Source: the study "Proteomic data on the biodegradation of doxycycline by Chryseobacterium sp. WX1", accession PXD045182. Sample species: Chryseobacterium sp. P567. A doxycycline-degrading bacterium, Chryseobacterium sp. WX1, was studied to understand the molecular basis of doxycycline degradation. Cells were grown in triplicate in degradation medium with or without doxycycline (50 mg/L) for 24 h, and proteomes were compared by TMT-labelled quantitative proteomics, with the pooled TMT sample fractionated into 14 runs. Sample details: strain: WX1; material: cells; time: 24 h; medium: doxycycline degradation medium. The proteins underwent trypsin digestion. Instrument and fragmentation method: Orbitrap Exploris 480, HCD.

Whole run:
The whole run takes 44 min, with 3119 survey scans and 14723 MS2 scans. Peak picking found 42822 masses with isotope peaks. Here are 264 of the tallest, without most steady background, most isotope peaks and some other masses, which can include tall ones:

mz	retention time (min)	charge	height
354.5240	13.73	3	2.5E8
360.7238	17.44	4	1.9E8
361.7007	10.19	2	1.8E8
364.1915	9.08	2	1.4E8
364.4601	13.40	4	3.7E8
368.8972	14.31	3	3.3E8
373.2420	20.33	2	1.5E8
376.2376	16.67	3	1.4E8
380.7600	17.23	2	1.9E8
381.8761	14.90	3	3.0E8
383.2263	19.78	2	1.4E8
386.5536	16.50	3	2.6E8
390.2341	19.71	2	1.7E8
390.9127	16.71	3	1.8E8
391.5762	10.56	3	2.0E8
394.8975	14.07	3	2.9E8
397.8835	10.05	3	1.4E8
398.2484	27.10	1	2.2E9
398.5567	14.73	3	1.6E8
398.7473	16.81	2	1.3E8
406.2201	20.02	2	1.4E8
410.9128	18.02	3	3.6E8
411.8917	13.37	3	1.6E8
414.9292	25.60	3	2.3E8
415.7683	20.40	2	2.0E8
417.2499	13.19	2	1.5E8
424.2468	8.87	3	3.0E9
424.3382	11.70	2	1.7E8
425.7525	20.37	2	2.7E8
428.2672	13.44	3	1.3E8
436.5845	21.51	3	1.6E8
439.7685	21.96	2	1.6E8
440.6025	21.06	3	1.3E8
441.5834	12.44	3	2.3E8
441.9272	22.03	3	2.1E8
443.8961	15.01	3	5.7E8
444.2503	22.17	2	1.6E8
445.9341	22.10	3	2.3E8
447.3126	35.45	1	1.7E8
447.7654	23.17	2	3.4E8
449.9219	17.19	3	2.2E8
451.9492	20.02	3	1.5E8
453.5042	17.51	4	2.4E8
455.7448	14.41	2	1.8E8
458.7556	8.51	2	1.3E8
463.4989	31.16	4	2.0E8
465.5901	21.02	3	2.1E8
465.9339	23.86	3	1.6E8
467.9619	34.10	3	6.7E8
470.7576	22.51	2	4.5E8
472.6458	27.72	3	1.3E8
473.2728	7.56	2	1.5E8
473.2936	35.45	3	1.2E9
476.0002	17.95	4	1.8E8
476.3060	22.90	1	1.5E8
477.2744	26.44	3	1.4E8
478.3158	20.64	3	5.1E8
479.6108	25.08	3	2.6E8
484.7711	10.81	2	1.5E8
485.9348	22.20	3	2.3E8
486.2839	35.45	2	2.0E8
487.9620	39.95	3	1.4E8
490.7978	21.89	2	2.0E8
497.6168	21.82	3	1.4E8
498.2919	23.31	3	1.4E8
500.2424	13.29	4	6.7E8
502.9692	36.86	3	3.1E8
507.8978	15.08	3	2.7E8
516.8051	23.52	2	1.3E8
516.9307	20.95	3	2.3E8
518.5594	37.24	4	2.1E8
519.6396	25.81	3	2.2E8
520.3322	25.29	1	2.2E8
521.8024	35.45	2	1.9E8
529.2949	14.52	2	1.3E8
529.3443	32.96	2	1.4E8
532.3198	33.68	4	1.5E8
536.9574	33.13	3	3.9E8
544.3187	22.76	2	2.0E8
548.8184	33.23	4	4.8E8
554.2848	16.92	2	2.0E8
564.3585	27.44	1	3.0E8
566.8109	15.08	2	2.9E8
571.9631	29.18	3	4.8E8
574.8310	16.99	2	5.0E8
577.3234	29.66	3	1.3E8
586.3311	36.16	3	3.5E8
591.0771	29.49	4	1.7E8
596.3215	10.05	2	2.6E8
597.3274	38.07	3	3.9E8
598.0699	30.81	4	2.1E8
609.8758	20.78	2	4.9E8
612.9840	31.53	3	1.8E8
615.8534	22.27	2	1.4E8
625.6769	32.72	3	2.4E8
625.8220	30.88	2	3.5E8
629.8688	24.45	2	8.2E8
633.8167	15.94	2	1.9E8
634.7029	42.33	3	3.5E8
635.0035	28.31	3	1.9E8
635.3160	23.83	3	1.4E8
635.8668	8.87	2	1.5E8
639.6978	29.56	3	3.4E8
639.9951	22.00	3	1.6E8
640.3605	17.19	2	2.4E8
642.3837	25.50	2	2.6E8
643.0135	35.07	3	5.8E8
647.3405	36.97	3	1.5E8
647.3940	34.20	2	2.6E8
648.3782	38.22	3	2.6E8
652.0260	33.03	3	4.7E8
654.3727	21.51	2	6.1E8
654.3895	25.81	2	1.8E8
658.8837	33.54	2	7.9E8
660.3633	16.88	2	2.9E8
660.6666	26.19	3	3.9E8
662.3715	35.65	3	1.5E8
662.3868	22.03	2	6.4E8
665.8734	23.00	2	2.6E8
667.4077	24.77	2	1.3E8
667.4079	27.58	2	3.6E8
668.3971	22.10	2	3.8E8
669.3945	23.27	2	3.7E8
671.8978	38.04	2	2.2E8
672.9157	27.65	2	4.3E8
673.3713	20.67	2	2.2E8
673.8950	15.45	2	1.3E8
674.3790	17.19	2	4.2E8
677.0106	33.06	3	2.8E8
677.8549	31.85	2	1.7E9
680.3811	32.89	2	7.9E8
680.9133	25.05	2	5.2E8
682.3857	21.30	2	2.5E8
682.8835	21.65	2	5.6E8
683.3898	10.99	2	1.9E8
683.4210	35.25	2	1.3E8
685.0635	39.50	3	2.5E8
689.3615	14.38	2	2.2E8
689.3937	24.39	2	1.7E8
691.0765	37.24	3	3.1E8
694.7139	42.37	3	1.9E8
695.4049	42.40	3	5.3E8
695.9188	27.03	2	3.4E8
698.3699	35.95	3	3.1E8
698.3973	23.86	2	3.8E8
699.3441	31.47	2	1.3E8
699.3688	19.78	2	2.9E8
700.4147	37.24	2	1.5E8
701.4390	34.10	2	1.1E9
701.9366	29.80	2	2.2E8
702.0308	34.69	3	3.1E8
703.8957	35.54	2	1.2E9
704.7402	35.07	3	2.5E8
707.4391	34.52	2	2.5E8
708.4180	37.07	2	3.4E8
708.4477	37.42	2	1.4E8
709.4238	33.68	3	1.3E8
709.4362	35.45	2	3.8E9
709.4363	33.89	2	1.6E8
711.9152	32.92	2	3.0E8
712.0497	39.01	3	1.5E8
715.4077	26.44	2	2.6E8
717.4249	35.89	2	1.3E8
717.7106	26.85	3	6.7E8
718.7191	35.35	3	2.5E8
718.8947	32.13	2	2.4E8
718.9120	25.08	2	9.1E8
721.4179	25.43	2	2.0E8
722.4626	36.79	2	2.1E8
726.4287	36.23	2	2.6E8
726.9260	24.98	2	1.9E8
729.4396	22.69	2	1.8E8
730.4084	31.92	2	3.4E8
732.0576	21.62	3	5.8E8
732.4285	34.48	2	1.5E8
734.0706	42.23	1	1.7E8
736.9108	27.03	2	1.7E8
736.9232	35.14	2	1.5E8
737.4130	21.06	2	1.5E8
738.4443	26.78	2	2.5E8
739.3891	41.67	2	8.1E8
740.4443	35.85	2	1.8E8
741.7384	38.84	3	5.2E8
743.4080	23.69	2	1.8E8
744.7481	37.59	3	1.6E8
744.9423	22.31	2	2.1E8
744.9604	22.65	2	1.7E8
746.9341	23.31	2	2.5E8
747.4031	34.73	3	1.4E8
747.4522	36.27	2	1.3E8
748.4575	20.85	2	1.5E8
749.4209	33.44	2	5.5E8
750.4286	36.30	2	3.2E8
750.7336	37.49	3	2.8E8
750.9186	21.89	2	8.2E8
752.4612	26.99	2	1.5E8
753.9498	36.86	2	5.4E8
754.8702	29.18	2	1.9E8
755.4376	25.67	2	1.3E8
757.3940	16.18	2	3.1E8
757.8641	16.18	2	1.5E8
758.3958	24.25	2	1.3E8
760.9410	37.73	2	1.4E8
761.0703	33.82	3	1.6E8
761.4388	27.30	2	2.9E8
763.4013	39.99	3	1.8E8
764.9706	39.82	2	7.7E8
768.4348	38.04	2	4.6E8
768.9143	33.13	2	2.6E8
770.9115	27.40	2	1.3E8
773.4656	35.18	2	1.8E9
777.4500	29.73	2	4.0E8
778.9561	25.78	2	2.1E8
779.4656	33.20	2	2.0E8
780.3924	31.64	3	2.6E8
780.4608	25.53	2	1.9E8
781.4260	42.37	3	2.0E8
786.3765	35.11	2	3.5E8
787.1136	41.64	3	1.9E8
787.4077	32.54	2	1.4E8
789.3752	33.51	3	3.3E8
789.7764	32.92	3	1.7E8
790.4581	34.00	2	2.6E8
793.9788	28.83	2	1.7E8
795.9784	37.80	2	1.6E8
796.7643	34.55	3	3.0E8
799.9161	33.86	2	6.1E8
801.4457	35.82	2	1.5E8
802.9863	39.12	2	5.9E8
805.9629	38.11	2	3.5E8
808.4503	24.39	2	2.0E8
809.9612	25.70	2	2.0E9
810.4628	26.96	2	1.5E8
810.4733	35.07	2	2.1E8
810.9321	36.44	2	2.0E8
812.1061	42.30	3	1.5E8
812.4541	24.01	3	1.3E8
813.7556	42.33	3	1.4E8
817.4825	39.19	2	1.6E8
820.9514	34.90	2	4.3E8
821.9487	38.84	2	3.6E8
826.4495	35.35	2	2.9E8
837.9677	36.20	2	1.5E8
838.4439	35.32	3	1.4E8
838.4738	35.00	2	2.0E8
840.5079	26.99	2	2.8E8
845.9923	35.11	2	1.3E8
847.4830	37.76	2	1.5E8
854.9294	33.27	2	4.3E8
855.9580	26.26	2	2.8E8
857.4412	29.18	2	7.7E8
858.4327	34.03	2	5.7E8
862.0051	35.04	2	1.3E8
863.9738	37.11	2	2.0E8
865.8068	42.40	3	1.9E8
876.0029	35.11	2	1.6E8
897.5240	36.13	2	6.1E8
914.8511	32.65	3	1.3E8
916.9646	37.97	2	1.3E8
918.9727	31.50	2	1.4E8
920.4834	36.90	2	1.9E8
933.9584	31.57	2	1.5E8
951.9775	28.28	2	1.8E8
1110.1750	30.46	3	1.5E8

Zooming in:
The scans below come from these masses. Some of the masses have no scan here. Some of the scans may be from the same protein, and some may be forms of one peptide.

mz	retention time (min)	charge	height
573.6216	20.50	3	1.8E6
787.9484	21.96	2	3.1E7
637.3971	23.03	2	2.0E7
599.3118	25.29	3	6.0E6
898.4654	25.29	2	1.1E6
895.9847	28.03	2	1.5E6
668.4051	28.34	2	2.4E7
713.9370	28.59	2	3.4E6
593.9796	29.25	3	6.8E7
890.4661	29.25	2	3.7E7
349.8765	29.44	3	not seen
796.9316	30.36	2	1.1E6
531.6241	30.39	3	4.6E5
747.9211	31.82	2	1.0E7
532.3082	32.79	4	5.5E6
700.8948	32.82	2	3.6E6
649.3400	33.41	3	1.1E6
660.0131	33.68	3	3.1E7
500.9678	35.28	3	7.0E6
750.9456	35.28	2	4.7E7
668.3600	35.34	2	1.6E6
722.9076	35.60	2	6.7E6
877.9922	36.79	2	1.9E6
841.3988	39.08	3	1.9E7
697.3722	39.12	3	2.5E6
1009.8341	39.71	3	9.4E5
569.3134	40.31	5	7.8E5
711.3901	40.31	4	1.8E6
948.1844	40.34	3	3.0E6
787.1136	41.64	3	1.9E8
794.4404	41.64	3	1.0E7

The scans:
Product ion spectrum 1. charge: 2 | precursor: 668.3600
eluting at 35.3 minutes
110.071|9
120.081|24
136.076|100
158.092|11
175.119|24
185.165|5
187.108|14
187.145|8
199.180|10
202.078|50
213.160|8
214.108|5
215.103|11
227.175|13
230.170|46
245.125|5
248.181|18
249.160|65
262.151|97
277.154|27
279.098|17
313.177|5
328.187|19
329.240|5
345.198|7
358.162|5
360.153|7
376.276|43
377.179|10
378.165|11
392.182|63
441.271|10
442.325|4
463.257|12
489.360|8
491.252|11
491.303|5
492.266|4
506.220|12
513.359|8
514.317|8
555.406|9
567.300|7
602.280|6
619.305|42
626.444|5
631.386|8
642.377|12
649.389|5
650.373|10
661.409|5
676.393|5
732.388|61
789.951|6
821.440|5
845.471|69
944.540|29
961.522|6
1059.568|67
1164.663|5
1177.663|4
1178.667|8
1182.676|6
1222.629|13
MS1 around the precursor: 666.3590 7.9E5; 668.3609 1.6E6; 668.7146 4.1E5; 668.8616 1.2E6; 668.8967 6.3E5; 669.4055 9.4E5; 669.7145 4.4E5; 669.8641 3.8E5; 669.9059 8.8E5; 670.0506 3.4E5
Proposed sequence: LYDVLILEDSR
Estimated probability: 99%
Peak annotations: 136.076 Imm-Y; 158.092 y1-NH3; 175.119 y1; 185.165 internal VL-CO; 187.108 internal DV-CO; 199.180 internal LI-CO; 213.160 internal VL; 215.103 internal DV; 227.175 internal LI; 245.125 y2-NH3; 249.160 a2; 262.151 y2; 277.154 b2; 279.098 internal YD; 328.187 internal DVL; 358.162 internal LED; 360.153 y3-NH3; 377.179 y3; 378.165 internal YDV; 392.182 b3; 441.271 internal DVLI; 463.257 a4; 491.252 b4; 506.220 y4; 602.280 y5-NH3; 619.305 y5; 732.388 y6; 845.471 y7; 944.540 y8; 1059.568 y9; 1222.629 y10

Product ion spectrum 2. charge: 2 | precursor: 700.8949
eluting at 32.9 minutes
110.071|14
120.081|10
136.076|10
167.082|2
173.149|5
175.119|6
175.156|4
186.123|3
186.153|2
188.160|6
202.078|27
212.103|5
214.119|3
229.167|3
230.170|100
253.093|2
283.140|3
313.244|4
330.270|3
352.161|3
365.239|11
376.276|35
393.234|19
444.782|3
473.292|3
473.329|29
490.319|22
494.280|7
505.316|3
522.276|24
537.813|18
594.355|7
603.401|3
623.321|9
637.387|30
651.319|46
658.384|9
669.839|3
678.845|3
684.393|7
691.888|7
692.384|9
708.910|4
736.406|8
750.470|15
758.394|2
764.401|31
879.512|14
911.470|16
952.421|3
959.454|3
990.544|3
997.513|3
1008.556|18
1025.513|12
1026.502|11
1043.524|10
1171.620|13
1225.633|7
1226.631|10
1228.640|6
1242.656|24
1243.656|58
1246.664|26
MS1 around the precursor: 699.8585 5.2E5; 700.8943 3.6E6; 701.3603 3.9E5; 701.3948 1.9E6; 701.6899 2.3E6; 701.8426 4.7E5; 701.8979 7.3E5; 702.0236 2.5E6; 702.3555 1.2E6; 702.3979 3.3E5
Proposed sequence: [TMT6plex]-YEEIFNK[TMT6plex]
Estimated probability: 99%
Peak annotations: 120.081 Imm-F; 136.076 Imm-Y; 230.170 intact tag; 365.239 a1; 376.276 y1; 393.234 b1; 473.292 y2-NH3; 490.319 y2; 494.280 a2; 522.276 b2; 623.321 a3; 637.387 y3; 651.319 b3; 691.888 precursor-H2O²⁺; 692.384 precursor-NH3²⁺; 736.406 a4; 750.470 y4; 764.401 b4; 879.512 y5; 911.470 b5; 990.544 y6-H2O; 997.513 a6; 1008.556 y6; 1025.513 b6

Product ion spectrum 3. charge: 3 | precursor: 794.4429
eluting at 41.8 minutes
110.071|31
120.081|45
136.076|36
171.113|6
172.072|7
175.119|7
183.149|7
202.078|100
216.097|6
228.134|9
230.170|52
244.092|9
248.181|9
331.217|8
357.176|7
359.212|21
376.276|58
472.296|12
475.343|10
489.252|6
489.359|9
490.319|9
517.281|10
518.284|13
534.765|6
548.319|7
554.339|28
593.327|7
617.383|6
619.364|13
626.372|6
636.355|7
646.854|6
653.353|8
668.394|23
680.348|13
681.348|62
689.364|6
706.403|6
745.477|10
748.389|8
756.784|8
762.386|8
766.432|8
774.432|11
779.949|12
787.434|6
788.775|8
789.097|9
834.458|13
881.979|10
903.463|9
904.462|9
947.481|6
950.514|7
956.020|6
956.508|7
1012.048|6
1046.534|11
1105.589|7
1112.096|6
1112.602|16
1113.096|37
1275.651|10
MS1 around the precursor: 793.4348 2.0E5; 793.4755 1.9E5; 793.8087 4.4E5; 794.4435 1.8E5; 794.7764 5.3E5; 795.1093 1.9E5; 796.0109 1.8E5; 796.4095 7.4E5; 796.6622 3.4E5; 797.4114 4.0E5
Proposed sequence: [TMT6plex]-EIFSQPDIDGGLIGGAALK[TMT6plex] with a sodium ion in place of a proton (+21.982 Da) (unlocalised)
Estimated probability: 90%
Peak annotations: 120.081 Imm-F; 228.134 internal GGL; 230.170 intact tag; 331.217 a1; 359.212 b1; 376.276 y1; 472.296 b2; 489.359 y2; 619.364 b3; 668.394 y12²⁺; 706.403 b4; 745.477 y6; 774.432 y14²⁺; 834.458 b5; 881.979 y16²⁺; 1012.048 y18²⁺; 1046.534 b7

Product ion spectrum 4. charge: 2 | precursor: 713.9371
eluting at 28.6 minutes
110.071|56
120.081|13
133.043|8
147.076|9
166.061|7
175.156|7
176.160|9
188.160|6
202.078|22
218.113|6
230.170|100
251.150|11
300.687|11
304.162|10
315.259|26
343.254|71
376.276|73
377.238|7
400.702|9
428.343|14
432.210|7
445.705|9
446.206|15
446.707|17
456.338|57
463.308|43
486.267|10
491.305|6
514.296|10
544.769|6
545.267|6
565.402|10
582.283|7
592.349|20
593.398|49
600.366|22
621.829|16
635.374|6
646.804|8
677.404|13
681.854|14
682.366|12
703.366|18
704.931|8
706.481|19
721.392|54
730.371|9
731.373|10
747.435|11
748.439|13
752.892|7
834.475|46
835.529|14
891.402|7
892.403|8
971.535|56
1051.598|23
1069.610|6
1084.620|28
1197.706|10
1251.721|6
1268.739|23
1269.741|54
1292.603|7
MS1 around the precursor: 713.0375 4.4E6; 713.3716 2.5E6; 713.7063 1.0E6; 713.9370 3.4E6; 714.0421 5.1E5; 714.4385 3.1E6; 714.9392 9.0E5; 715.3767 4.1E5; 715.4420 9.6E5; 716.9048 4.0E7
Proposed sequence: [TMT6plex]-LIHIETDK[TMT6plex]
Estimated probability: 99%
Peak annotations: 110.071 Imm-H; 230.170 intact tag; 251.150 internal IH; 315.259 a1; 343.254 b1; 376.276 y1; 428.343 a2; 456.338 b2; 486.267 y6²⁺; 491.305 y2; 565.402 a3; 592.349 y3; 593.398 b3; 704.931 precursor-H2O²⁺; 706.481 b4; 721.392 y4; 834.475 y5; 835.529 b5; 971.535 y6; 1051.598 b7; 1084.620 y7

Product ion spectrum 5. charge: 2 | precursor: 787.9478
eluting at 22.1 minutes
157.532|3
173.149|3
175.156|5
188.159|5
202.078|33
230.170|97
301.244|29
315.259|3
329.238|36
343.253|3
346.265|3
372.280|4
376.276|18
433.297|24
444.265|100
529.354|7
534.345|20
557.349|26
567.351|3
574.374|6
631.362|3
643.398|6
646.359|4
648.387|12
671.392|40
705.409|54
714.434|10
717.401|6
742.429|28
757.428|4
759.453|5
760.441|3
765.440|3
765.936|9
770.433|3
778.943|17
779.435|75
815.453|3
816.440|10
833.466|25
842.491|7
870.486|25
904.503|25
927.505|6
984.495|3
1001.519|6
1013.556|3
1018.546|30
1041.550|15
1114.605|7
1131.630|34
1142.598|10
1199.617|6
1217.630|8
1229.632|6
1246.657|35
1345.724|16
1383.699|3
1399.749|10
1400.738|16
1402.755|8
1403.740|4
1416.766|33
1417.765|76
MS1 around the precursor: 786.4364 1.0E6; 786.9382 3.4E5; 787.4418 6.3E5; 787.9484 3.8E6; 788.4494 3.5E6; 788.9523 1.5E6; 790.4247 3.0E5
Proposed sequence: [TMT6plex]-VDLNAQGNTGK[TMT6plex]
Estimated probability: 99%
Peak annotations: 230.170 intact tag; 301.244 a1; 329.238 b1; 376.276 y1; 433.297 y2; 444.265 b2; 529.354 a3; 534.345 y3; 557.349 b3; 631.362 y4-NH3; 643.398 a4; 648.387 y4; 671.392 b4; 705.409 y5; 714.434 a5; 742.429 b5; 778.943 precursor-H2O²⁺; 779.435 precursor-NH3²⁺; 815.453 y6-H2O; 816.440 y6-NH3; 833.466 y6; 842.491 a6; 870.486 b6; 904.503 y7; 927.505 b7; 1001.519 y8-NH3; 1013.556 a8; 1018.546 y8; 1041.550 b8; 1114.605 y9-NH3; 1131.630 y9; 1142.598 b9; 1199.617 b10; 1229.632 y10-NH3; 1246.657 y10

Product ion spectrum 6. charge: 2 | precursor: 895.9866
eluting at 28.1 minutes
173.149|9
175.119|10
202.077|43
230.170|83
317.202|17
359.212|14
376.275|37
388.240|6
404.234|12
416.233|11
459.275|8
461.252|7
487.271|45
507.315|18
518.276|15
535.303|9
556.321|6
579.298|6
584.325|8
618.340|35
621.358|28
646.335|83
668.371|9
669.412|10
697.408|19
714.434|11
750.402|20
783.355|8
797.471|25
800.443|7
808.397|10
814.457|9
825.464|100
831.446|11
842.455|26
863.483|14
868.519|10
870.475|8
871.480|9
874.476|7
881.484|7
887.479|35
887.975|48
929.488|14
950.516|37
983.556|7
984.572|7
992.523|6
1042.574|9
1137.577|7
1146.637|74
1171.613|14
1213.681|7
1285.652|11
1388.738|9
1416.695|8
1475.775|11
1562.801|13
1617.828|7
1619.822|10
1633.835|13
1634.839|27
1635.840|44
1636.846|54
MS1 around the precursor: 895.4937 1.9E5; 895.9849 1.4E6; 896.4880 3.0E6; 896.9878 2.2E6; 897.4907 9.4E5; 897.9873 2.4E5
Proposed sequence: [TMT6plex]-GEYTQLAGSVPAAAAR
Estimated probability: 70%
Peak annotations: 175.119 y1; 230.170 intact tag; 388.240 a2; 416.233 b2; 556.321 y6; 579.298 b3; 808.397 b5; 870.475 y10; 871.480 y10+i; 887.479 precursor-NH3²⁺; 887.975 precursor-NH3²⁺+i; 983.556 y11; 992.523 b7

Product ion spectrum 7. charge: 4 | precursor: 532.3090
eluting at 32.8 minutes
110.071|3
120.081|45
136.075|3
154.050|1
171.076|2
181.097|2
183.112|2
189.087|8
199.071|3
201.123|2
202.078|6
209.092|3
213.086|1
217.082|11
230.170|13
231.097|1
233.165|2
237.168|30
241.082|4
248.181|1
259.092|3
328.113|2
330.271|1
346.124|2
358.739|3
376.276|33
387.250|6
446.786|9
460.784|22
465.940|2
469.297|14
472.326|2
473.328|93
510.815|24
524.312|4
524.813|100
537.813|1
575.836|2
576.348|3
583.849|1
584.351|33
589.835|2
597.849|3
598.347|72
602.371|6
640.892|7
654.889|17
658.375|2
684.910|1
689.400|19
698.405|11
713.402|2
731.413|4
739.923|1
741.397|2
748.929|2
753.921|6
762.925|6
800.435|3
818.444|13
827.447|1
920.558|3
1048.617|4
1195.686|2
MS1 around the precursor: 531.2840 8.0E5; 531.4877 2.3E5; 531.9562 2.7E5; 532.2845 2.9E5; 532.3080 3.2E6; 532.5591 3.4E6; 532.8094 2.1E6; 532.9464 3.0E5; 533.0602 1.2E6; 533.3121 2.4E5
Proposed sequence: [TMT6plex]-K[TMT6plex]EGFQFISEEPK[TMT6plex]
Estimated probability: 99%
Peak annotations: 120.081 Imm-F; 183.112 internal IS-H2O; 189.087 internal SE-CO; 199.071 internal SE-H2O; 201.123 internal IS; 217.082 internal SE; 230.170 intact tag; 231.097 internal EE-CO; 237.168 y2²⁺; 241.082 internal EE-H2O; 259.092 internal EE; 328.113 internal SEE-H2O; 346.124 internal SEE; 358.739 b2²⁺; 376.276 y1; 387.250 b3²⁺; 460.784 b4²⁺; 473.328 y2; 524.813 b5²⁺; 589.835 b6-NH3²⁺; 598.347 b6²⁺; 602.371 y3; 654.889 b7²⁺; 689.400 b8-H2O²⁺; 698.405 b8²⁺; 713.402 y4-H2O; 731.413 y4; 753.921 b9-H2O²⁺; 762.925 b9²⁺; 800.435 y5-H2O; 818.444 y5; 827.447 b10²⁺; 920.558 b4; 1048.617 b5; 1195.686 b6

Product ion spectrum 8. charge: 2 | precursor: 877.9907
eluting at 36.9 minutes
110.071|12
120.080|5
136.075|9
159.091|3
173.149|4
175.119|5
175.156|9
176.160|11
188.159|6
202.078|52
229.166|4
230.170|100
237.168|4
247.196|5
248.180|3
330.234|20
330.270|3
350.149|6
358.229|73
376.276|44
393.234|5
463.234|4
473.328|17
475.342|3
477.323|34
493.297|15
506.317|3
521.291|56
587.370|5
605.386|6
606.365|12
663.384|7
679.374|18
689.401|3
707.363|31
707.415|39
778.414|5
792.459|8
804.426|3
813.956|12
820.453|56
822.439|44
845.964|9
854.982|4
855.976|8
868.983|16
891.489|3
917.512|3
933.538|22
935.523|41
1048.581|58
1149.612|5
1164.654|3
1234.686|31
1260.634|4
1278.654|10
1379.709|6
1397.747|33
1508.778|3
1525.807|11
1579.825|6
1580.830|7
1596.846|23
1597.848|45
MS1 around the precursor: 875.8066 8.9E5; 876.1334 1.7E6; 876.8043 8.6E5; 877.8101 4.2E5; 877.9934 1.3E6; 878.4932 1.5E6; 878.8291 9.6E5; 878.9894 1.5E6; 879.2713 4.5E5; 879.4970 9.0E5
Proposed sequence: [TMT6plex]-QYWLIDTETK[TMT6plex]
Estimated probability: 99%
Peak annotations: 136.075 Imm-Y; 159.091 Imm-W; 230.170 intact tag; 330.234 a1; 350.149 internal YW; 358.229 b1; 376.276 y1; 463.234 internal YWL; 477.323 y2; 493.297 a2; 521.291 b2; 606.365 y3; 679.374 a3; 689.401 y4-H2O; 707.363 b3; 707.415 y4; 792.459 a4; 804.426 y5-H2O; 820.453 b4; 822.439 y5; 868.983 precursor-H2O²⁺; 917.512 y6-H2O; 933.538 b5; 935.523 y6; 1149.612 b7; 1234.686 y8; 1260.634 b8-H2O; 1278.654 b8; 1379.709 b9; 1397.747 y9

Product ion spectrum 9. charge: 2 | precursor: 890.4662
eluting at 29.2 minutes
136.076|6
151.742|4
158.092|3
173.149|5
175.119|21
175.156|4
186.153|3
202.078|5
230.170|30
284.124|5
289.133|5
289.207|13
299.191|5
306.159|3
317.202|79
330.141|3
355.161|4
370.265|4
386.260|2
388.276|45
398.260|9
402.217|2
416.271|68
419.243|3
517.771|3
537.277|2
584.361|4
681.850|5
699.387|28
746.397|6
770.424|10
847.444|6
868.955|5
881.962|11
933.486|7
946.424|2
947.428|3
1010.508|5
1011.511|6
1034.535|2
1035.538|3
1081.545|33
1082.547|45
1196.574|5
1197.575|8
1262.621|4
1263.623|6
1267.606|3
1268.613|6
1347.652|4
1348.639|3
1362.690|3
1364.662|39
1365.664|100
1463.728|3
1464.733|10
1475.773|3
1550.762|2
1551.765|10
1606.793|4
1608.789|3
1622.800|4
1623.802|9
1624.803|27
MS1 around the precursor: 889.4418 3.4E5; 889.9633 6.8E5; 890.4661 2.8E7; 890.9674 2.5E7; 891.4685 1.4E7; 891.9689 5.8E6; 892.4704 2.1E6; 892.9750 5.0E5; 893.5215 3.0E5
Proposed sequence: [TMT6plex]-SVPADAYTGGNVIMR
Estimated probability: 99%
Peak annotations: 136.076 Imm-Y; 158.092 y1-NH3; 175.119 y1; 230.170 intact tag; 284.124 internal PAD; 289.133 y2-NH3; 289.207 a1; 306.159 y2; 317.202 b1; 330.141 internal TGGN; 355.161 internal PADA; 388.276 a2; 398.260 b2-H2O; 402.217 y3-NH3; 416.271 b2; 419.243 y3; 584.361 b4; 699.387 b5; 746.397 y7; 770.424 b6; 847.444 y8; 933.486 b7; 1010.508 y9; 1034.535 b8; 1035.538 b8+i; 1081.545 y10; 1196.574 y11; 1262.621 b11; 1263.623 b11+i; 1267.606 y12; 1364.662 y13; 1463.728 y14

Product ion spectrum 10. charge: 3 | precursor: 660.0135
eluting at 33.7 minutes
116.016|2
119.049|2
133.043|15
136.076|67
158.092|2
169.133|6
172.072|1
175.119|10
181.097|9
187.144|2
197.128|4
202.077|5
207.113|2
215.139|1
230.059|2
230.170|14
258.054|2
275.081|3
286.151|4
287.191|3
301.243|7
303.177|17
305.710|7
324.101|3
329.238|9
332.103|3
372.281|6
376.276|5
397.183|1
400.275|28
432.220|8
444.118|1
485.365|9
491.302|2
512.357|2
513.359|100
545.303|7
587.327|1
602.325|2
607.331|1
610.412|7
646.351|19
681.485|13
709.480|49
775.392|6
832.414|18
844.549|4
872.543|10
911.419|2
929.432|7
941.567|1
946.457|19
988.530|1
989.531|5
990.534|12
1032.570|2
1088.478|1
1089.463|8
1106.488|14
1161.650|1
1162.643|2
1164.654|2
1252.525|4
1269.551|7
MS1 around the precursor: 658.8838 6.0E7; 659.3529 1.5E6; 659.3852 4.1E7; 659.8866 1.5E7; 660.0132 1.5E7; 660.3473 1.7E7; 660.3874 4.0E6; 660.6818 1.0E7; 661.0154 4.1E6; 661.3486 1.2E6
Proposed sequence: [TMT6plex]-GLIPVYC[Carbamidomethyl]NGETLEQR
Estimated probability: 99%
Peak annotations: 133.043 Imm-C(cam); 136.076 Imm-Y; 158.092 y1-NH3; 169.133 internal PV-CO; 172.072 internal NG; 175.119 y1; 187.144 internal TL-CO; 197.128 internal PV; 215.139 internal TL; 230.170 intact tag; 275.081 internal C[Carbamidomethyl]N; 286.151 y2-NH3; 287.191 b1; 303.177 y2; 324.101 internal YC[Carbamidomethyl]; 332.103 internal C[Carbamidomethyl]NG; 372.281 a2; 400.275 b2; 432.220 y3; 485.365 a3; 513.359 b3; 545.303 y4; 610.412 b4; 646.351 y5; 681.485 a5; 709.480 b5; 775.392 y6; 832.414 y7; 844.549 a6; 872.543 b6; 929.432 y8-NH3; 946.457 y8; 1032.570 b7; 1088.478 y9-H2O; 1089.463 y9-NH3; 1106.488 y9; 1252.525 y10-NH3; 1269.551 y10

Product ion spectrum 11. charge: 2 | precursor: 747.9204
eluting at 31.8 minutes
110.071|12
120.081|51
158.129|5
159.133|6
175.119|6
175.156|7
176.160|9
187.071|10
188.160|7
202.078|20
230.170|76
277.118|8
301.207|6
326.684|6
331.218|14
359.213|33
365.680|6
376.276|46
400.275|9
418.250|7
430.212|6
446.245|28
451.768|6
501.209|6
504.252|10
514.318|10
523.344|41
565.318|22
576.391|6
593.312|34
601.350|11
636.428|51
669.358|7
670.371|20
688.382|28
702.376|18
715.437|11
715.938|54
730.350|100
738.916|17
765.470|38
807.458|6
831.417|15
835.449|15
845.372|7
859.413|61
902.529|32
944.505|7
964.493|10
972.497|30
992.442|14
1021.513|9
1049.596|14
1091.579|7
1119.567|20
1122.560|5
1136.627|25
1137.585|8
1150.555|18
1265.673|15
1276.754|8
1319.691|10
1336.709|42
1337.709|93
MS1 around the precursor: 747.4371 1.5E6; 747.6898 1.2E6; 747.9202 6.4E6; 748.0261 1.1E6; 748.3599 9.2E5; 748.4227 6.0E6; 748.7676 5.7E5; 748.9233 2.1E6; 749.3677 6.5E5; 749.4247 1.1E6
Proposed sequence: [TMT6plex]-ESFHELFK[TMT6plex]
Estimated probability: 99%
Peak annotations: 110.071 Imm-H; 120.081 Imm-F; 230.170 intact tag; 331.218 a1; 359.213 b1; 376.276 y1; 418.250 a2; 430.212 b5²⁺; 446.245 b2; 451.768 y5²⁺; 501.209 internal SFHE; 523.344 y2; 565.318 a3; 593.312 b3; 636.428 y3; 738.916 precursor-H2O²⁺; 765.470 y4; 831.417 a5; 859.413 b5; 902.529 y5; 944.505 a6; 972.497 b6; 1049.596 y6; 1119.567 b7; 1136.627 y7

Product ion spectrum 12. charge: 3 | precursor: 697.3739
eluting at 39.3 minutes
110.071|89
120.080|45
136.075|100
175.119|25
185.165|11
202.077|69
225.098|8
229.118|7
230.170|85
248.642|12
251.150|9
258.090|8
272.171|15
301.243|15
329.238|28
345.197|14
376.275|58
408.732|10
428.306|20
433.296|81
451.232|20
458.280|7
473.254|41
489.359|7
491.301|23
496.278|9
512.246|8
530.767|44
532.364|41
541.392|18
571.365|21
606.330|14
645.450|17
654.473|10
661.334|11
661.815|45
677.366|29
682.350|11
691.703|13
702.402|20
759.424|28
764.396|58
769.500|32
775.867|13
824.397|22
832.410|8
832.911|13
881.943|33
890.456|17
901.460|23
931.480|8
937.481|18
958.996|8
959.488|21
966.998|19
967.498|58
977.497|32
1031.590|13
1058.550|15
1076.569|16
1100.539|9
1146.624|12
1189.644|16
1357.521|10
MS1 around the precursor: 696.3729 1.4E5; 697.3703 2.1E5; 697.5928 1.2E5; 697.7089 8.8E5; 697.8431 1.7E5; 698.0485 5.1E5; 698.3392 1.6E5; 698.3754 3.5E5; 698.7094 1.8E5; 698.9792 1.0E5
Proposed sequence: [TMT6plex]-DILMGMSVLHSADDK[TMT6plex]
Estimated probability: 50%
Alternative assignments: [TMT6plex]-DILMGMSVIHSADDK[TMT6plex] [50%]
Peak annotations, assuming the first: 110.071 Imm-H; 230.170 intact tag; 345.197 b1; 376.275 y1; 451.232 y6²⁺; 458.280 b2; 491.301 y2; 571.365 b3; 606.330 y3; 677.366 y4; 691.703 precursor-NH3³⁺; 702.402 b4; 759.424 b5; 764.396 y5; 901.460 y6; 959.488 b7-H2O; 977.497 b7; 1058.550 b8-H2O; 1076.569 b8; 1189.644 b9

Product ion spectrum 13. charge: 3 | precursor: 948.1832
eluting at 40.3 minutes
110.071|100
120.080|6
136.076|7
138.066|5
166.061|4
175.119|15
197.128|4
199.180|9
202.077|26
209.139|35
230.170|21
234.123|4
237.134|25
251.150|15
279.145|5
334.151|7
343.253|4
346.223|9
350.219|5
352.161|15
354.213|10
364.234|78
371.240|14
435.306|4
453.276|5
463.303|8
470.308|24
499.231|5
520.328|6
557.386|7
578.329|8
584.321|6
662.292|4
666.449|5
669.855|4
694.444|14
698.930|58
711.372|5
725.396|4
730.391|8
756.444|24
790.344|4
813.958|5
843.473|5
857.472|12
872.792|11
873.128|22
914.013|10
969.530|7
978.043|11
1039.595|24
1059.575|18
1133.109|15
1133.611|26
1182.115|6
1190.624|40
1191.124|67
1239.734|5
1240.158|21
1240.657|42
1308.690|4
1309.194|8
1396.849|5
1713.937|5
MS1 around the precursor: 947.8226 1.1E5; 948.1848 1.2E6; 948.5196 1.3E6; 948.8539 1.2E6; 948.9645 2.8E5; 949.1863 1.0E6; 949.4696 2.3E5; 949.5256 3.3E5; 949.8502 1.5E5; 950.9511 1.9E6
Proposed sequence: ILHVDFYQLSDDK[TMT6plex]PVIMEVPVR
Estimated probability: 99%
Peak annotations: 110.071 Imm-H; 120.080 Imm-F; 136.076 Imm-Y; 175.119 y1; 197.128 internal PV; 199.180 a2; 209.139 internal HV-CO; 230.170 intact tag; 237.134 internal HV; 251.150 internal LH; 346.223 b3-H2O; 350.219 internal LHV; 352.161 internal HVD; 354.213 y3-NH3; 364.234 b3; 371.240 y3; 435.306 a4; 453.276 y4-NH3; 463.303 b4; 470.308 y4; 499.231 internal HVDF; 578.329 b5; 698.930 y10²⁺; 725.396 b6; 730.391 y6; 756.444 y11²⁺; 813.958 y12²⁺; 843.473 y7; 857.472 y13²⁺; 872.792 y20³⁺; 873.128 y20³⁺+i; 914.013 y14²⁺; 969.530 y15-NH3²⁺; 978.043 y15²⁺; 1039.595 y9; 1059.575 y16²⁺; 1133.109 y17²⁺; 1133.611 y17²⁺+i; 1182.115 y18-NH3²⁺; 1190.624 y18²⁺; 1191.124 y18²⁺+i; 1240.158 y19²⁺; 1240.657 y19²⁺+i; 1308.690 y20²⁺; 1309.194 y20²⁺+i; 1396.849 y10; 1713.937 y13

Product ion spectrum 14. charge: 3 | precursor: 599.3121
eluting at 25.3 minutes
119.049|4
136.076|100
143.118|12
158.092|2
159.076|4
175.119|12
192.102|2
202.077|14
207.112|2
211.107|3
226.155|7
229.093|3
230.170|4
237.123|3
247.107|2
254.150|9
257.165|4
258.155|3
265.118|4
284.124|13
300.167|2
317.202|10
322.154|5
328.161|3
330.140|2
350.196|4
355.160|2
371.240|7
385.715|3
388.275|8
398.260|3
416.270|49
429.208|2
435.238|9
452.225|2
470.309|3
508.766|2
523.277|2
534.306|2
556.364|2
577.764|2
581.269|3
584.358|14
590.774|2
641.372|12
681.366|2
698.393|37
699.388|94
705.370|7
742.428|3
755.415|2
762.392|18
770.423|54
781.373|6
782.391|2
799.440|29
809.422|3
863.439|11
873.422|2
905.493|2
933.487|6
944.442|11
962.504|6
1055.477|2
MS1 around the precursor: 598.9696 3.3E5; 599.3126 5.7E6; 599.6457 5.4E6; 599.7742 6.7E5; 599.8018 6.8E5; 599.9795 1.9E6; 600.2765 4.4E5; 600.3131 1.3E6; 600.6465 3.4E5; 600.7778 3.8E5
Against scan 9, the neutral mass is about 16.00 Da heavier. Shared peaks include that scan's b1, b2, b4, b5, b6, b7 and y1. Moved by the same mass: scan 9's y2 to 322.154, y3 to 435.238, y7 to 762.392, y8 to 863.439.
Proposed sequence: [TMT6plex]-SVPADAYTGGNVIM[Oxidation]R
Estimated probability: 99%
Peak annotations: 136.076 Imm-Y; 158.092 y1-NH3; 159.076 internal TG; 175.119 y1; 229.093 internal GGN; 230.170 intact tag; 237.123 internal YT-CO; 247.107 internal YT-H2O; 258.155 y2-CH4SO; 265.118 internal YT; 284.124 internal PAD; 317.202 b1; 322.154 y2; 328.161 internal GGNV; 330.140 internal TGGN; 355.160 internal PADA; 371.240 y3-CH4SO; 388.275 a2; 398.260 b2-H2O; 416.270 b2; 435.238 y3; 470.309 y4-CH4SO; 534.306 y4; 556.364 a4; 584.358 b4; 641.372 y6-CH4SO; 698.393 y7-CH4SO; 699.388 b5; 705.370 y6; 742.428 a6; 762.392 y7; 770.423 b6; 799.440 y8-CH4SO; 863.439 y8; 905.493 a7; 933.487 b7; 962.504 y9-CH4SO

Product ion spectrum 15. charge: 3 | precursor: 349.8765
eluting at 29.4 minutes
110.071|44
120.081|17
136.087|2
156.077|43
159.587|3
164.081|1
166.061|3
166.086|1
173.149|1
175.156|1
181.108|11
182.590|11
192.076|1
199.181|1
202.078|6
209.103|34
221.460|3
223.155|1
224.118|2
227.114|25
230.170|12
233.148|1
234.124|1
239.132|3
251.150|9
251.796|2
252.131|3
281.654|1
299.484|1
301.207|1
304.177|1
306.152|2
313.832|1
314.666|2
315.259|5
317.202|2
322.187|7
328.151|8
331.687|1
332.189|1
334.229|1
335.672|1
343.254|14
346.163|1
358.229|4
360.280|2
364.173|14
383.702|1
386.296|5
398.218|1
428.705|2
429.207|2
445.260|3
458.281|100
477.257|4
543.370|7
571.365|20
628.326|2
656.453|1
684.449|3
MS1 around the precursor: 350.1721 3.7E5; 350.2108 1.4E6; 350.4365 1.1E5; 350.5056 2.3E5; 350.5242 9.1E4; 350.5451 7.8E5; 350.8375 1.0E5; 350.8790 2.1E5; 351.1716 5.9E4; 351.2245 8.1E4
Proposed sequence: [TMT6plex]-LDLLHAH
Estimated probability: 99%
Peak annotations: 110.071 Imm-H; 156.077 y1; 182.590 y3²⁺; 209.103 y2-H2O; 223.155 internal LH-CO; 227.114 y2; 230.170 intact tag; 239.132 y4²⁺; 251.150 internal LH; 315.259 a1; 322.187 internal LHA; 343.254 b1; 346.163 y3-H2O; 364.173 y3; 458.281 b2; 477.257 y4; 543.370 a3; 571.365 b3; 656.453 a4; 684.449 b4

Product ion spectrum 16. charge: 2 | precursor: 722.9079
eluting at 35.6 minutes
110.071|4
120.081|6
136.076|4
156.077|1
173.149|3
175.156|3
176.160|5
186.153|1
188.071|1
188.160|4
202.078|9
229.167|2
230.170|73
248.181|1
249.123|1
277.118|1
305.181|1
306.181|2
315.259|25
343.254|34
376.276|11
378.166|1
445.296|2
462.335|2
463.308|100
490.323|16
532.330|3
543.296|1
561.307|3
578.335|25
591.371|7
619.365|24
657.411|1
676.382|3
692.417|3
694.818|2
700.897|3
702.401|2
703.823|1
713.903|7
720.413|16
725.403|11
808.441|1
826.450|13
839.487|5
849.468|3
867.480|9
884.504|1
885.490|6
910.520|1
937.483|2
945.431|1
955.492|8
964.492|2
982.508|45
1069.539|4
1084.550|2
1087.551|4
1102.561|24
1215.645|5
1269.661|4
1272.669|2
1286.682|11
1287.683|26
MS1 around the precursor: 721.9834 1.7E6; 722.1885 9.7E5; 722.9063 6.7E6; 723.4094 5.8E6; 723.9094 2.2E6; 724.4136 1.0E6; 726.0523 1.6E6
Proposed sequence: [TMT6plex]-IFETFN[Deamidated]SK[TMT6plex]
Estimated probability: 99%
Peak annotations: 120.081 Imm-F; 230.170 intact tag; 249.123 internal TF; 277.118 internal FE; 315.259 a1; 343.254 b1; 376.276 y1; 378.166 internal FET; 445.296 y2-H2O; 463.308 y2; 490.323 b2; 561.307 y3-NH3; 578.335 y3; 591.371 a3; 619.365 b3; 692.417 a4; 702.401 b4-H2O; 713.903 precursor-H2O²⁺; 720.413 b4; 725.403 y4; 808.441 y5-H2O; 826.450 y5; 839.487 a5; 849.468 b5-H2O; 867.480 b5; 937.483 y6-H2O; 955.492 y6; 964.492 b6-H2O; 982.508 b6; 1069.539 b7; 1084.550 y7-H2O; 1102.561 y7

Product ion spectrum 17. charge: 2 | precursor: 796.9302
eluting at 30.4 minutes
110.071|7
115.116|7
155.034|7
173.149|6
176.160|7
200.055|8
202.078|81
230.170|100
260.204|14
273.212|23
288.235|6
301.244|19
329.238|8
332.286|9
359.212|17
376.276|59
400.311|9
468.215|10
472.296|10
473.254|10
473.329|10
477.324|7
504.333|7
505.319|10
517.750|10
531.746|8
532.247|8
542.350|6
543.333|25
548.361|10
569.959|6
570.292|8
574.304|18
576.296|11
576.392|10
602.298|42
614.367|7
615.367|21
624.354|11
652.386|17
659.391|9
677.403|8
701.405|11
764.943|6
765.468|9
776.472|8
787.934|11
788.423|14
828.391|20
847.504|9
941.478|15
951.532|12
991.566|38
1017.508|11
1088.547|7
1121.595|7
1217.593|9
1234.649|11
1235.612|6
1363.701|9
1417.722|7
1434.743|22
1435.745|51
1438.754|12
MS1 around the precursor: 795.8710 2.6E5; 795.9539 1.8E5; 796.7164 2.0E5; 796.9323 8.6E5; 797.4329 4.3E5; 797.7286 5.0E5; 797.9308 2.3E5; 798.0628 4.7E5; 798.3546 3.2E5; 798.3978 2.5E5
Proposed sequence: [TMT6plex]-ENEPEIFEK[TMT6plex]
Estimated probability: 99%
Peak annotations: 230.170 intact tag; 359.212 b1; 376.276 y1; 473.254 b2; 505.319 y2; 574.304 a3; 602.298 b3; 652.386 y3; 765.468 y4; 787.934 precursor-H2O²⁺; 788.423 precursor-NH3²⁺; 828.391 b5; 941.478 b6; 991.566 y6; 1088.547 b7; 1217.593 b8; 1234.649 y8

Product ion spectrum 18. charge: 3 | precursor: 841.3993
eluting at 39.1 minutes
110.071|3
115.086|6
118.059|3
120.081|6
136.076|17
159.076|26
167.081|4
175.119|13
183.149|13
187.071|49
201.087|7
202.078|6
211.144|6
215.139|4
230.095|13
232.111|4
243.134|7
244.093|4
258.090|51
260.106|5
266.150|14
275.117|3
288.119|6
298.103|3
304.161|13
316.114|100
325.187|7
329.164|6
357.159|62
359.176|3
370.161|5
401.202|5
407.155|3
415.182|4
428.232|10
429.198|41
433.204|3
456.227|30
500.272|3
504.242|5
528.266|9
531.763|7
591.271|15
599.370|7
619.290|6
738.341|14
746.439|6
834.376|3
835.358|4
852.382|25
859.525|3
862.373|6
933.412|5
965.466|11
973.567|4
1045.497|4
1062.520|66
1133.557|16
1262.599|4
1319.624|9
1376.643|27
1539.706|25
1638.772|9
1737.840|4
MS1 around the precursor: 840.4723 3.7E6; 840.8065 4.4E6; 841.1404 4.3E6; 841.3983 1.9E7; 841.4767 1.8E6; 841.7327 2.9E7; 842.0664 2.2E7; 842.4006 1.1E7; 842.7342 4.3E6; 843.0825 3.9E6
Proposed sequence: DAELVPC[Carbamidomethyl]VVYGGEAPLNFSAEER
Estimated probability: 99%
Peak annotations: 120.081 Imm-F; 136.076 Imm-Y; 159.076 a2; 175.119 y1; 183.149 internal PL-CO; 187.071 b2; 201.087 internal AE; 211.144 internal PL; 215.139 internal EL-CO; 230.095 internal PC[Carbamidomethyl]-CO; 232.111 internal C[Carbamidomethyl]V-CO; 243.134 internal EL; 244.093 internal GGE; 258.090 internal PC[Carbamidomethyl]; 260.106 internal C[Carbamidomethyl]V; 288.119 a3; 298.103 b3-H2O; 304.161 y2; 316.114 b3; 325.187 internal PLN; 357.159 internal VPC[Carbamidomethyl]; 359.176 internal C[Carbamidomethyl]VV; 401.202 a4; 407.155 internal YGGE; 429.198 b4; 433.204 y3; 456.227 internal VPC[Carbamidomethyl]V; 500.272 a5; 504.242 y4; 528.266 b5; 531.763 y9²⁺; 591.271 y5; 619.290 internal PC[Carbamidomethyl]VVY; 738.341 y6; 834.376 y7-H2O; 835.358 y7-NH3; 852.382 y7; 965.466 y8; 1045.497 y9-NH3; 1062.520 y9; 1133.557 y10; 1262.599 y11; 1319.624 y12; 1376.643 y13; 1539.706 y14; 1638.772 y15; 1737.840 y16

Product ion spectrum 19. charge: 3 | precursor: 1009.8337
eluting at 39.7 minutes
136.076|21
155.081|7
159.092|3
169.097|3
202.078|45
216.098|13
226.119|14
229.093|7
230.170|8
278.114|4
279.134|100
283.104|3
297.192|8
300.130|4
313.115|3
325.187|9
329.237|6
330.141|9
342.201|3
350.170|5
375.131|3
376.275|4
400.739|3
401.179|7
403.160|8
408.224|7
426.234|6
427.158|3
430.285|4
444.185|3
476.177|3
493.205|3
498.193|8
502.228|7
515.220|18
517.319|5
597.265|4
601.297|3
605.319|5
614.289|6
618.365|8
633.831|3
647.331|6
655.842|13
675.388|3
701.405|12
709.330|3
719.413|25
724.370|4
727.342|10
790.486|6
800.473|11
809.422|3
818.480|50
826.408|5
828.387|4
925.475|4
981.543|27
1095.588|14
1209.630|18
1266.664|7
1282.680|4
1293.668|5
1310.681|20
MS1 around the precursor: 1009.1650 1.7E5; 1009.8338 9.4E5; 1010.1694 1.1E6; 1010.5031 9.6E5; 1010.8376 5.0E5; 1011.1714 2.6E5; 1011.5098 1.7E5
Proposed sequence: [TMT6plex]-VTSTTVYNNTPGAVTWDVVNTNNAPY
Estimated probability: 90%
Peak annotations: 136.076 Imm-Y; 155.081 internal PG; 159.092 Imm-W; 169.097 internal AP; 216.098 internal NT; 226.119 internal PGA; 229.093 internal NN; 230.170 intact tag; 278.114 internal YN; 279.134 y2; 300.130 internal NNA; 325.187 internal PGAV; 329.237 b1; 330.141 internal NNT; 350.170 y3; 401.179 internal WDV; 403.160 internal TWD; 426.234 internal PGAVT; 430.285 b2; 444.185 internal NTNN; 493.205 internal YNNT; 502.228 internal VTWD; 517.319 b3; 618.365 b4; 701.405 b5-H2O; 719.413 b5; 790.486 a6; 800.473 b6-H2O; 818.480 b6; 981.543 b7; 1095.588 b8; 1209.630 b9; 1282.680 a10; 1310.681 b10

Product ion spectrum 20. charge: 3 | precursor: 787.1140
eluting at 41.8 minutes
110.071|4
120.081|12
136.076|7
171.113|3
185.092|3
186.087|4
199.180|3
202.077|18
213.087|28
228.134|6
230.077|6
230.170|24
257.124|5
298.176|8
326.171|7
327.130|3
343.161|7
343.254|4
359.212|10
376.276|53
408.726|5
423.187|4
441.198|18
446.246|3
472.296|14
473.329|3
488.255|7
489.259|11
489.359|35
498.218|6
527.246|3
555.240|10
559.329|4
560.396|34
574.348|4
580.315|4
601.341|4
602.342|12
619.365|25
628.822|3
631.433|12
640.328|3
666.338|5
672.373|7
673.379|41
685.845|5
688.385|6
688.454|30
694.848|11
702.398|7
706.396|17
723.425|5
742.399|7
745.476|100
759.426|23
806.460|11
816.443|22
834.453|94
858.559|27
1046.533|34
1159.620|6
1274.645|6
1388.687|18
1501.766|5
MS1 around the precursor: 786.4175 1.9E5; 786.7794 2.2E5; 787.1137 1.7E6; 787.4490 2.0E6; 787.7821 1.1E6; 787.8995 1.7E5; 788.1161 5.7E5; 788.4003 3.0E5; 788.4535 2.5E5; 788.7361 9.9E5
Compared with scan 3, this peptide measures about 21.99 Da lighter. Shared peaks include that scan's b2, b3, b4, b5, b7, y1, y2 and y6.
Proposed sequence: [TMT6plex]-EIFSQPDIDGGLIGGAALK[TMT6plex]
Estimated probability: 99%
Peak annotations: 120.081 Imm-F; 171.113 internal GL; 185.092 internal PD-CO; 186.087 internal GGA; 213.087 internal PD; 228.134 internal GGL; 230.077 internal DGG; 230.170 intact tag; 257.124 internal GGAA; 326.171 internal PDI; 343.161 internal IDGG; 359.212 b1; 376.276 y1; 441.198 internal PDID; 472.296 b2; 489.359 y2; 498.218 internal PDIDG; 555.240 internal PDIDGG; 560.396 y3; 619.365 b3; 631.433 y4; 688.385 b4-H2O; 688.454 y5; 706.396 b4; 745.476 y6; 806.460 a5; 816.443 b5-H2O; 834.453 b5; 858.559 y7; 1046.533 b7; 1159.620 b8; 1274.645 b9; 1388.687 b11; 1501.766 b12

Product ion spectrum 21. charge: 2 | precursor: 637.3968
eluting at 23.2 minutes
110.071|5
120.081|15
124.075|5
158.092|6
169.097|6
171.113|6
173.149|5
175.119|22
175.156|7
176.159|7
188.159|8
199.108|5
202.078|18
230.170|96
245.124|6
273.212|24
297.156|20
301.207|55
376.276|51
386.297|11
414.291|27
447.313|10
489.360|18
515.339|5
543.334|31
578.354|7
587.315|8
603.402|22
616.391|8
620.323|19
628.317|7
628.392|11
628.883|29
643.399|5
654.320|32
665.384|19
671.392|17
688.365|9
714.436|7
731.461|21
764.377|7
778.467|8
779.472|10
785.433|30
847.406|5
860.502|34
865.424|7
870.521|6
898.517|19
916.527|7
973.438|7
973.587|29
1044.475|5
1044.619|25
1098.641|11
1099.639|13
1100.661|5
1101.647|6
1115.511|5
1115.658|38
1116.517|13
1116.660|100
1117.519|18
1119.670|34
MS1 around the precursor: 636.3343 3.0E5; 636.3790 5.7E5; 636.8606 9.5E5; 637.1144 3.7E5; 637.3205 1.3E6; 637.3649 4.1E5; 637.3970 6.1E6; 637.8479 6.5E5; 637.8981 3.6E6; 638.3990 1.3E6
Proposed sequence: no confident match

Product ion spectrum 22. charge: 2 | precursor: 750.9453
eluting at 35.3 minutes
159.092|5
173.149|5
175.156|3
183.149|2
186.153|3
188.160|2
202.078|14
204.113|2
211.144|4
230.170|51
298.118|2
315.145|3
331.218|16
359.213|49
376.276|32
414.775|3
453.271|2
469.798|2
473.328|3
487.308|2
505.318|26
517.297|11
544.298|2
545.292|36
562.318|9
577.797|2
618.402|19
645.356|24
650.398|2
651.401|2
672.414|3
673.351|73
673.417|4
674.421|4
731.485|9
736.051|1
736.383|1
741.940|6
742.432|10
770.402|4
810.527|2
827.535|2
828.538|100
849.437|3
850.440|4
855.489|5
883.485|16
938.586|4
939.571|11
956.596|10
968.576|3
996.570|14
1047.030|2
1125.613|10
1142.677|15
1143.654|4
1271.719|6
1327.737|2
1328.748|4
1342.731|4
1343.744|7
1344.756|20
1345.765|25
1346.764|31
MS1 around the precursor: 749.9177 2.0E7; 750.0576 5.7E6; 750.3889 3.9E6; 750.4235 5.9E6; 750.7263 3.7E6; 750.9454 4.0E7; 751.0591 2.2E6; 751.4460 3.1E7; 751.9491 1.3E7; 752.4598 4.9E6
Proposed sequence: [TMT6plex]-EWQPLIEK[TMT6plex]
Estimated probability: 99%
Peak annotations: 159.092 Imm-W; 183.149 internal PL-CO; 211.144 internal PL; 230.170 intact tag; 315.145 internal WQ; 331.218 a1; 359.213 b1; 376.276 y1; 414.775 y5²⁺; 453.271 internal PLIE; 469.798 y6-H2O²⁺; 487.308 y2-H2O; 505.318 y2; 517.297 a2; 545.292 b2; 618.402 y3; 645.356 a3; 673.351 b3; 731.485 y4; 741.940 precursor-H2O²⁺; 742.432 precursor-NH3²⁺; 770.402 b4; 810.527 y5-H2O; 828.538 y5; 855.489 a5; 883.485 b5; 938.586 y6-H2O; 939.571 y6-NH3; 956.596 y6; 968.576 a6; 996.570 b6; 1125.613 b7; 1142.677 y7

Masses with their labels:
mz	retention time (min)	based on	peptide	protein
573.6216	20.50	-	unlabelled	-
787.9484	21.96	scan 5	[TMT6plex]-VDLNAQGNTGK[TMT6plex]	DUF3857 domain-containing protein (A0A411DK98)
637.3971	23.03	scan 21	unlabelled	-
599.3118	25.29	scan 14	[TMT6plex]-SVPADAYTGGNVIM[Oxidation]R	T9SS type A sorting domain-containing protein (A0A411DQD8)
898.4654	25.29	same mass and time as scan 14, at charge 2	[TMT6plex]-SVPADAYTGGNVIM[Oxidation]R	T9SS type A sorting domain-containing protein (A0A411DQD8)
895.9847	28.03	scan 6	[TMT6plex]-GEYTQLAGSVPAAAAR (uncertain)	T9SS type A sorting domain-containing protein (A0A411DQD8), if the peptide is right
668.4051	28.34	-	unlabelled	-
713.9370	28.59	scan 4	[TMT6plex]-LIHIETDK[TMT6plex]	nadK
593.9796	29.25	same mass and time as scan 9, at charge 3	[TMT6plex]-SVPADAYTGGNVIMR	T9SS type A sorting domain-containing protein (A0A411DQD8)
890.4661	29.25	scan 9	[TMT6plex]-SVPADAYTGGNVIMR	T9SS type A sorting domain-containing protein (A0A411DQD8)
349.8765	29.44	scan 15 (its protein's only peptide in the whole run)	[TMT6plex]-LDLLHAH	bshA (rests on one peptide)
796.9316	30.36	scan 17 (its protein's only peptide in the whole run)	[TMT6plex]-ENEPEIFEK[TMT6plex]	Carbohydrate kinase (A0A411DSU7) (rests on one peptide)
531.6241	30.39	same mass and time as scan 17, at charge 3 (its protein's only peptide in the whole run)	[TMT6plex]-ENEPEIFEK[TMT6plex]	Carbohydrate kinase (A0A411DSU7) (rests on one peptide)
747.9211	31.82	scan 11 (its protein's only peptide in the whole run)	[TMT6plex]-ESFHELFK[TMT6plex]	MFS transporter (A0AAD0YTE6) (rests on one peptide)
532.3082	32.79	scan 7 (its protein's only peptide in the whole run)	[TMT6plex]-K[TMT6plex]EGFQFISEEPK[TMT6plex]	mce (rests on one peptide)
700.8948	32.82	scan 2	[TMT6plex]-YEEIFNK[TMT6plex]	DUF3857 domain-containing protein (A0A411DK98)
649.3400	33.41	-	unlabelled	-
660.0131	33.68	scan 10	[TMT6plex]-GLIPVYC[Carbamidomethyl]NGETLEQR	tpiA
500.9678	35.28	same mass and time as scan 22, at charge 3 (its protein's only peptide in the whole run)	[TMT6plex]-EWQPLIEK[TMT6plex]	Cupin domain-containing protein (A0AAD0YSH3) (rests on one peptide)
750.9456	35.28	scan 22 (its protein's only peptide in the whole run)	[TMT6plex]-EWQPLIEK[TMT6plex]	Cupin domain-containing protein (A0AAD0YSH3) (rests on one peptide)
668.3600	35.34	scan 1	LYDVLILEDSR	DUF3857 domain-containing protein (A0A411DK98)
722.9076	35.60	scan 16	[TMT6plex]-IFETFN[Deamidated]SK[TMT6plex]	nadK
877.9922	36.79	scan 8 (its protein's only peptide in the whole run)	[TMT6plex]-QYWLIDTETK[TMT6plex]	Outer membrane protein/protective antigen OMA87 (A0AAD0YWC7) (rests on one peptide)
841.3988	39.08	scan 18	DAELVPC[Carbamidomethyl]VVYGGEAPLNFSAEER	rplY
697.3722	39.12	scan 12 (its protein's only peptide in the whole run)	[TMT6plex]-DILMGMSVLHSADDK[TMT6plex] (I or L uncertain)	T9SS type A sorting domain-containing protein (A0A411DJF3) (rests on one peptide)
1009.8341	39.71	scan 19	[TMT6plex]-VTSTTVYNNTPGAVTWDVVNTNNAPY	T9SS type A sorting domain-containing protein (A0A411DQD8)
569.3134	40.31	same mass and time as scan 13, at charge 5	ILHVDFYQLSDDK[TMT6plex]PVIMEVPVR	rplY
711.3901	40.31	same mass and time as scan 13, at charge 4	ILHVDFYQLSDDK[TMT6plex]PVIMEVPVR	rplY
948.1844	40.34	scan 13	ILHVDFYQLSDDK[TMT6plex]PVIMEVPVR	rplY
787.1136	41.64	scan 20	[TMT6plex]-EIFSQPDIDGGLIGGAALK[TMT6plex]	tpiA
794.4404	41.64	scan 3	[TMT6plex]-EIFSQPDIDGGLIGGAALK[TMT6plex] + a sodium ion in place of a proton (+21.982 Da) (site open)	tpiA

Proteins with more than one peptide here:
- Scans 1, 2 and 5: 3 peptides of DUF3857 domain-containing protein (EU348_06140, A0A411DK98, Chryseobacterium indologenes). These scans cover residues 145-155, 266-272 and 440-450 of its 673 residues.
- Scans 3, 10 and 20: 2 peptides of Triosephosphate isomerase (tpiA, A0A411DQL2, Chryseobacterium indologenes). These scans cover residues 121-135 and 222-240 of its 252 residues.
- Scans 4 and 16: 2 peptides of NAD kinase (nadK, A0A411DRX5, Chryseobacterium indologenes). These scans cover residues 47-54 and 244-251 of its 288 residues.
- Scans 9, 14 and 19: 2 peptides of T9SS type A sorting domain-containing protein (EU348_15750, A0A411DQD8, Chryseobacterium indologenes). These scans cover residues 567-592 and 858-872 of its 986 residues. Scan 6 may belong here too.
- Scans 13 and 18: 2 peptides of Large ribosomal subunit protein bL25 (rplY, A0A1Z3W7D0, Chryseobacterium indologenes). These scans cover residues 24-46 and 85-106 of its 217 residues.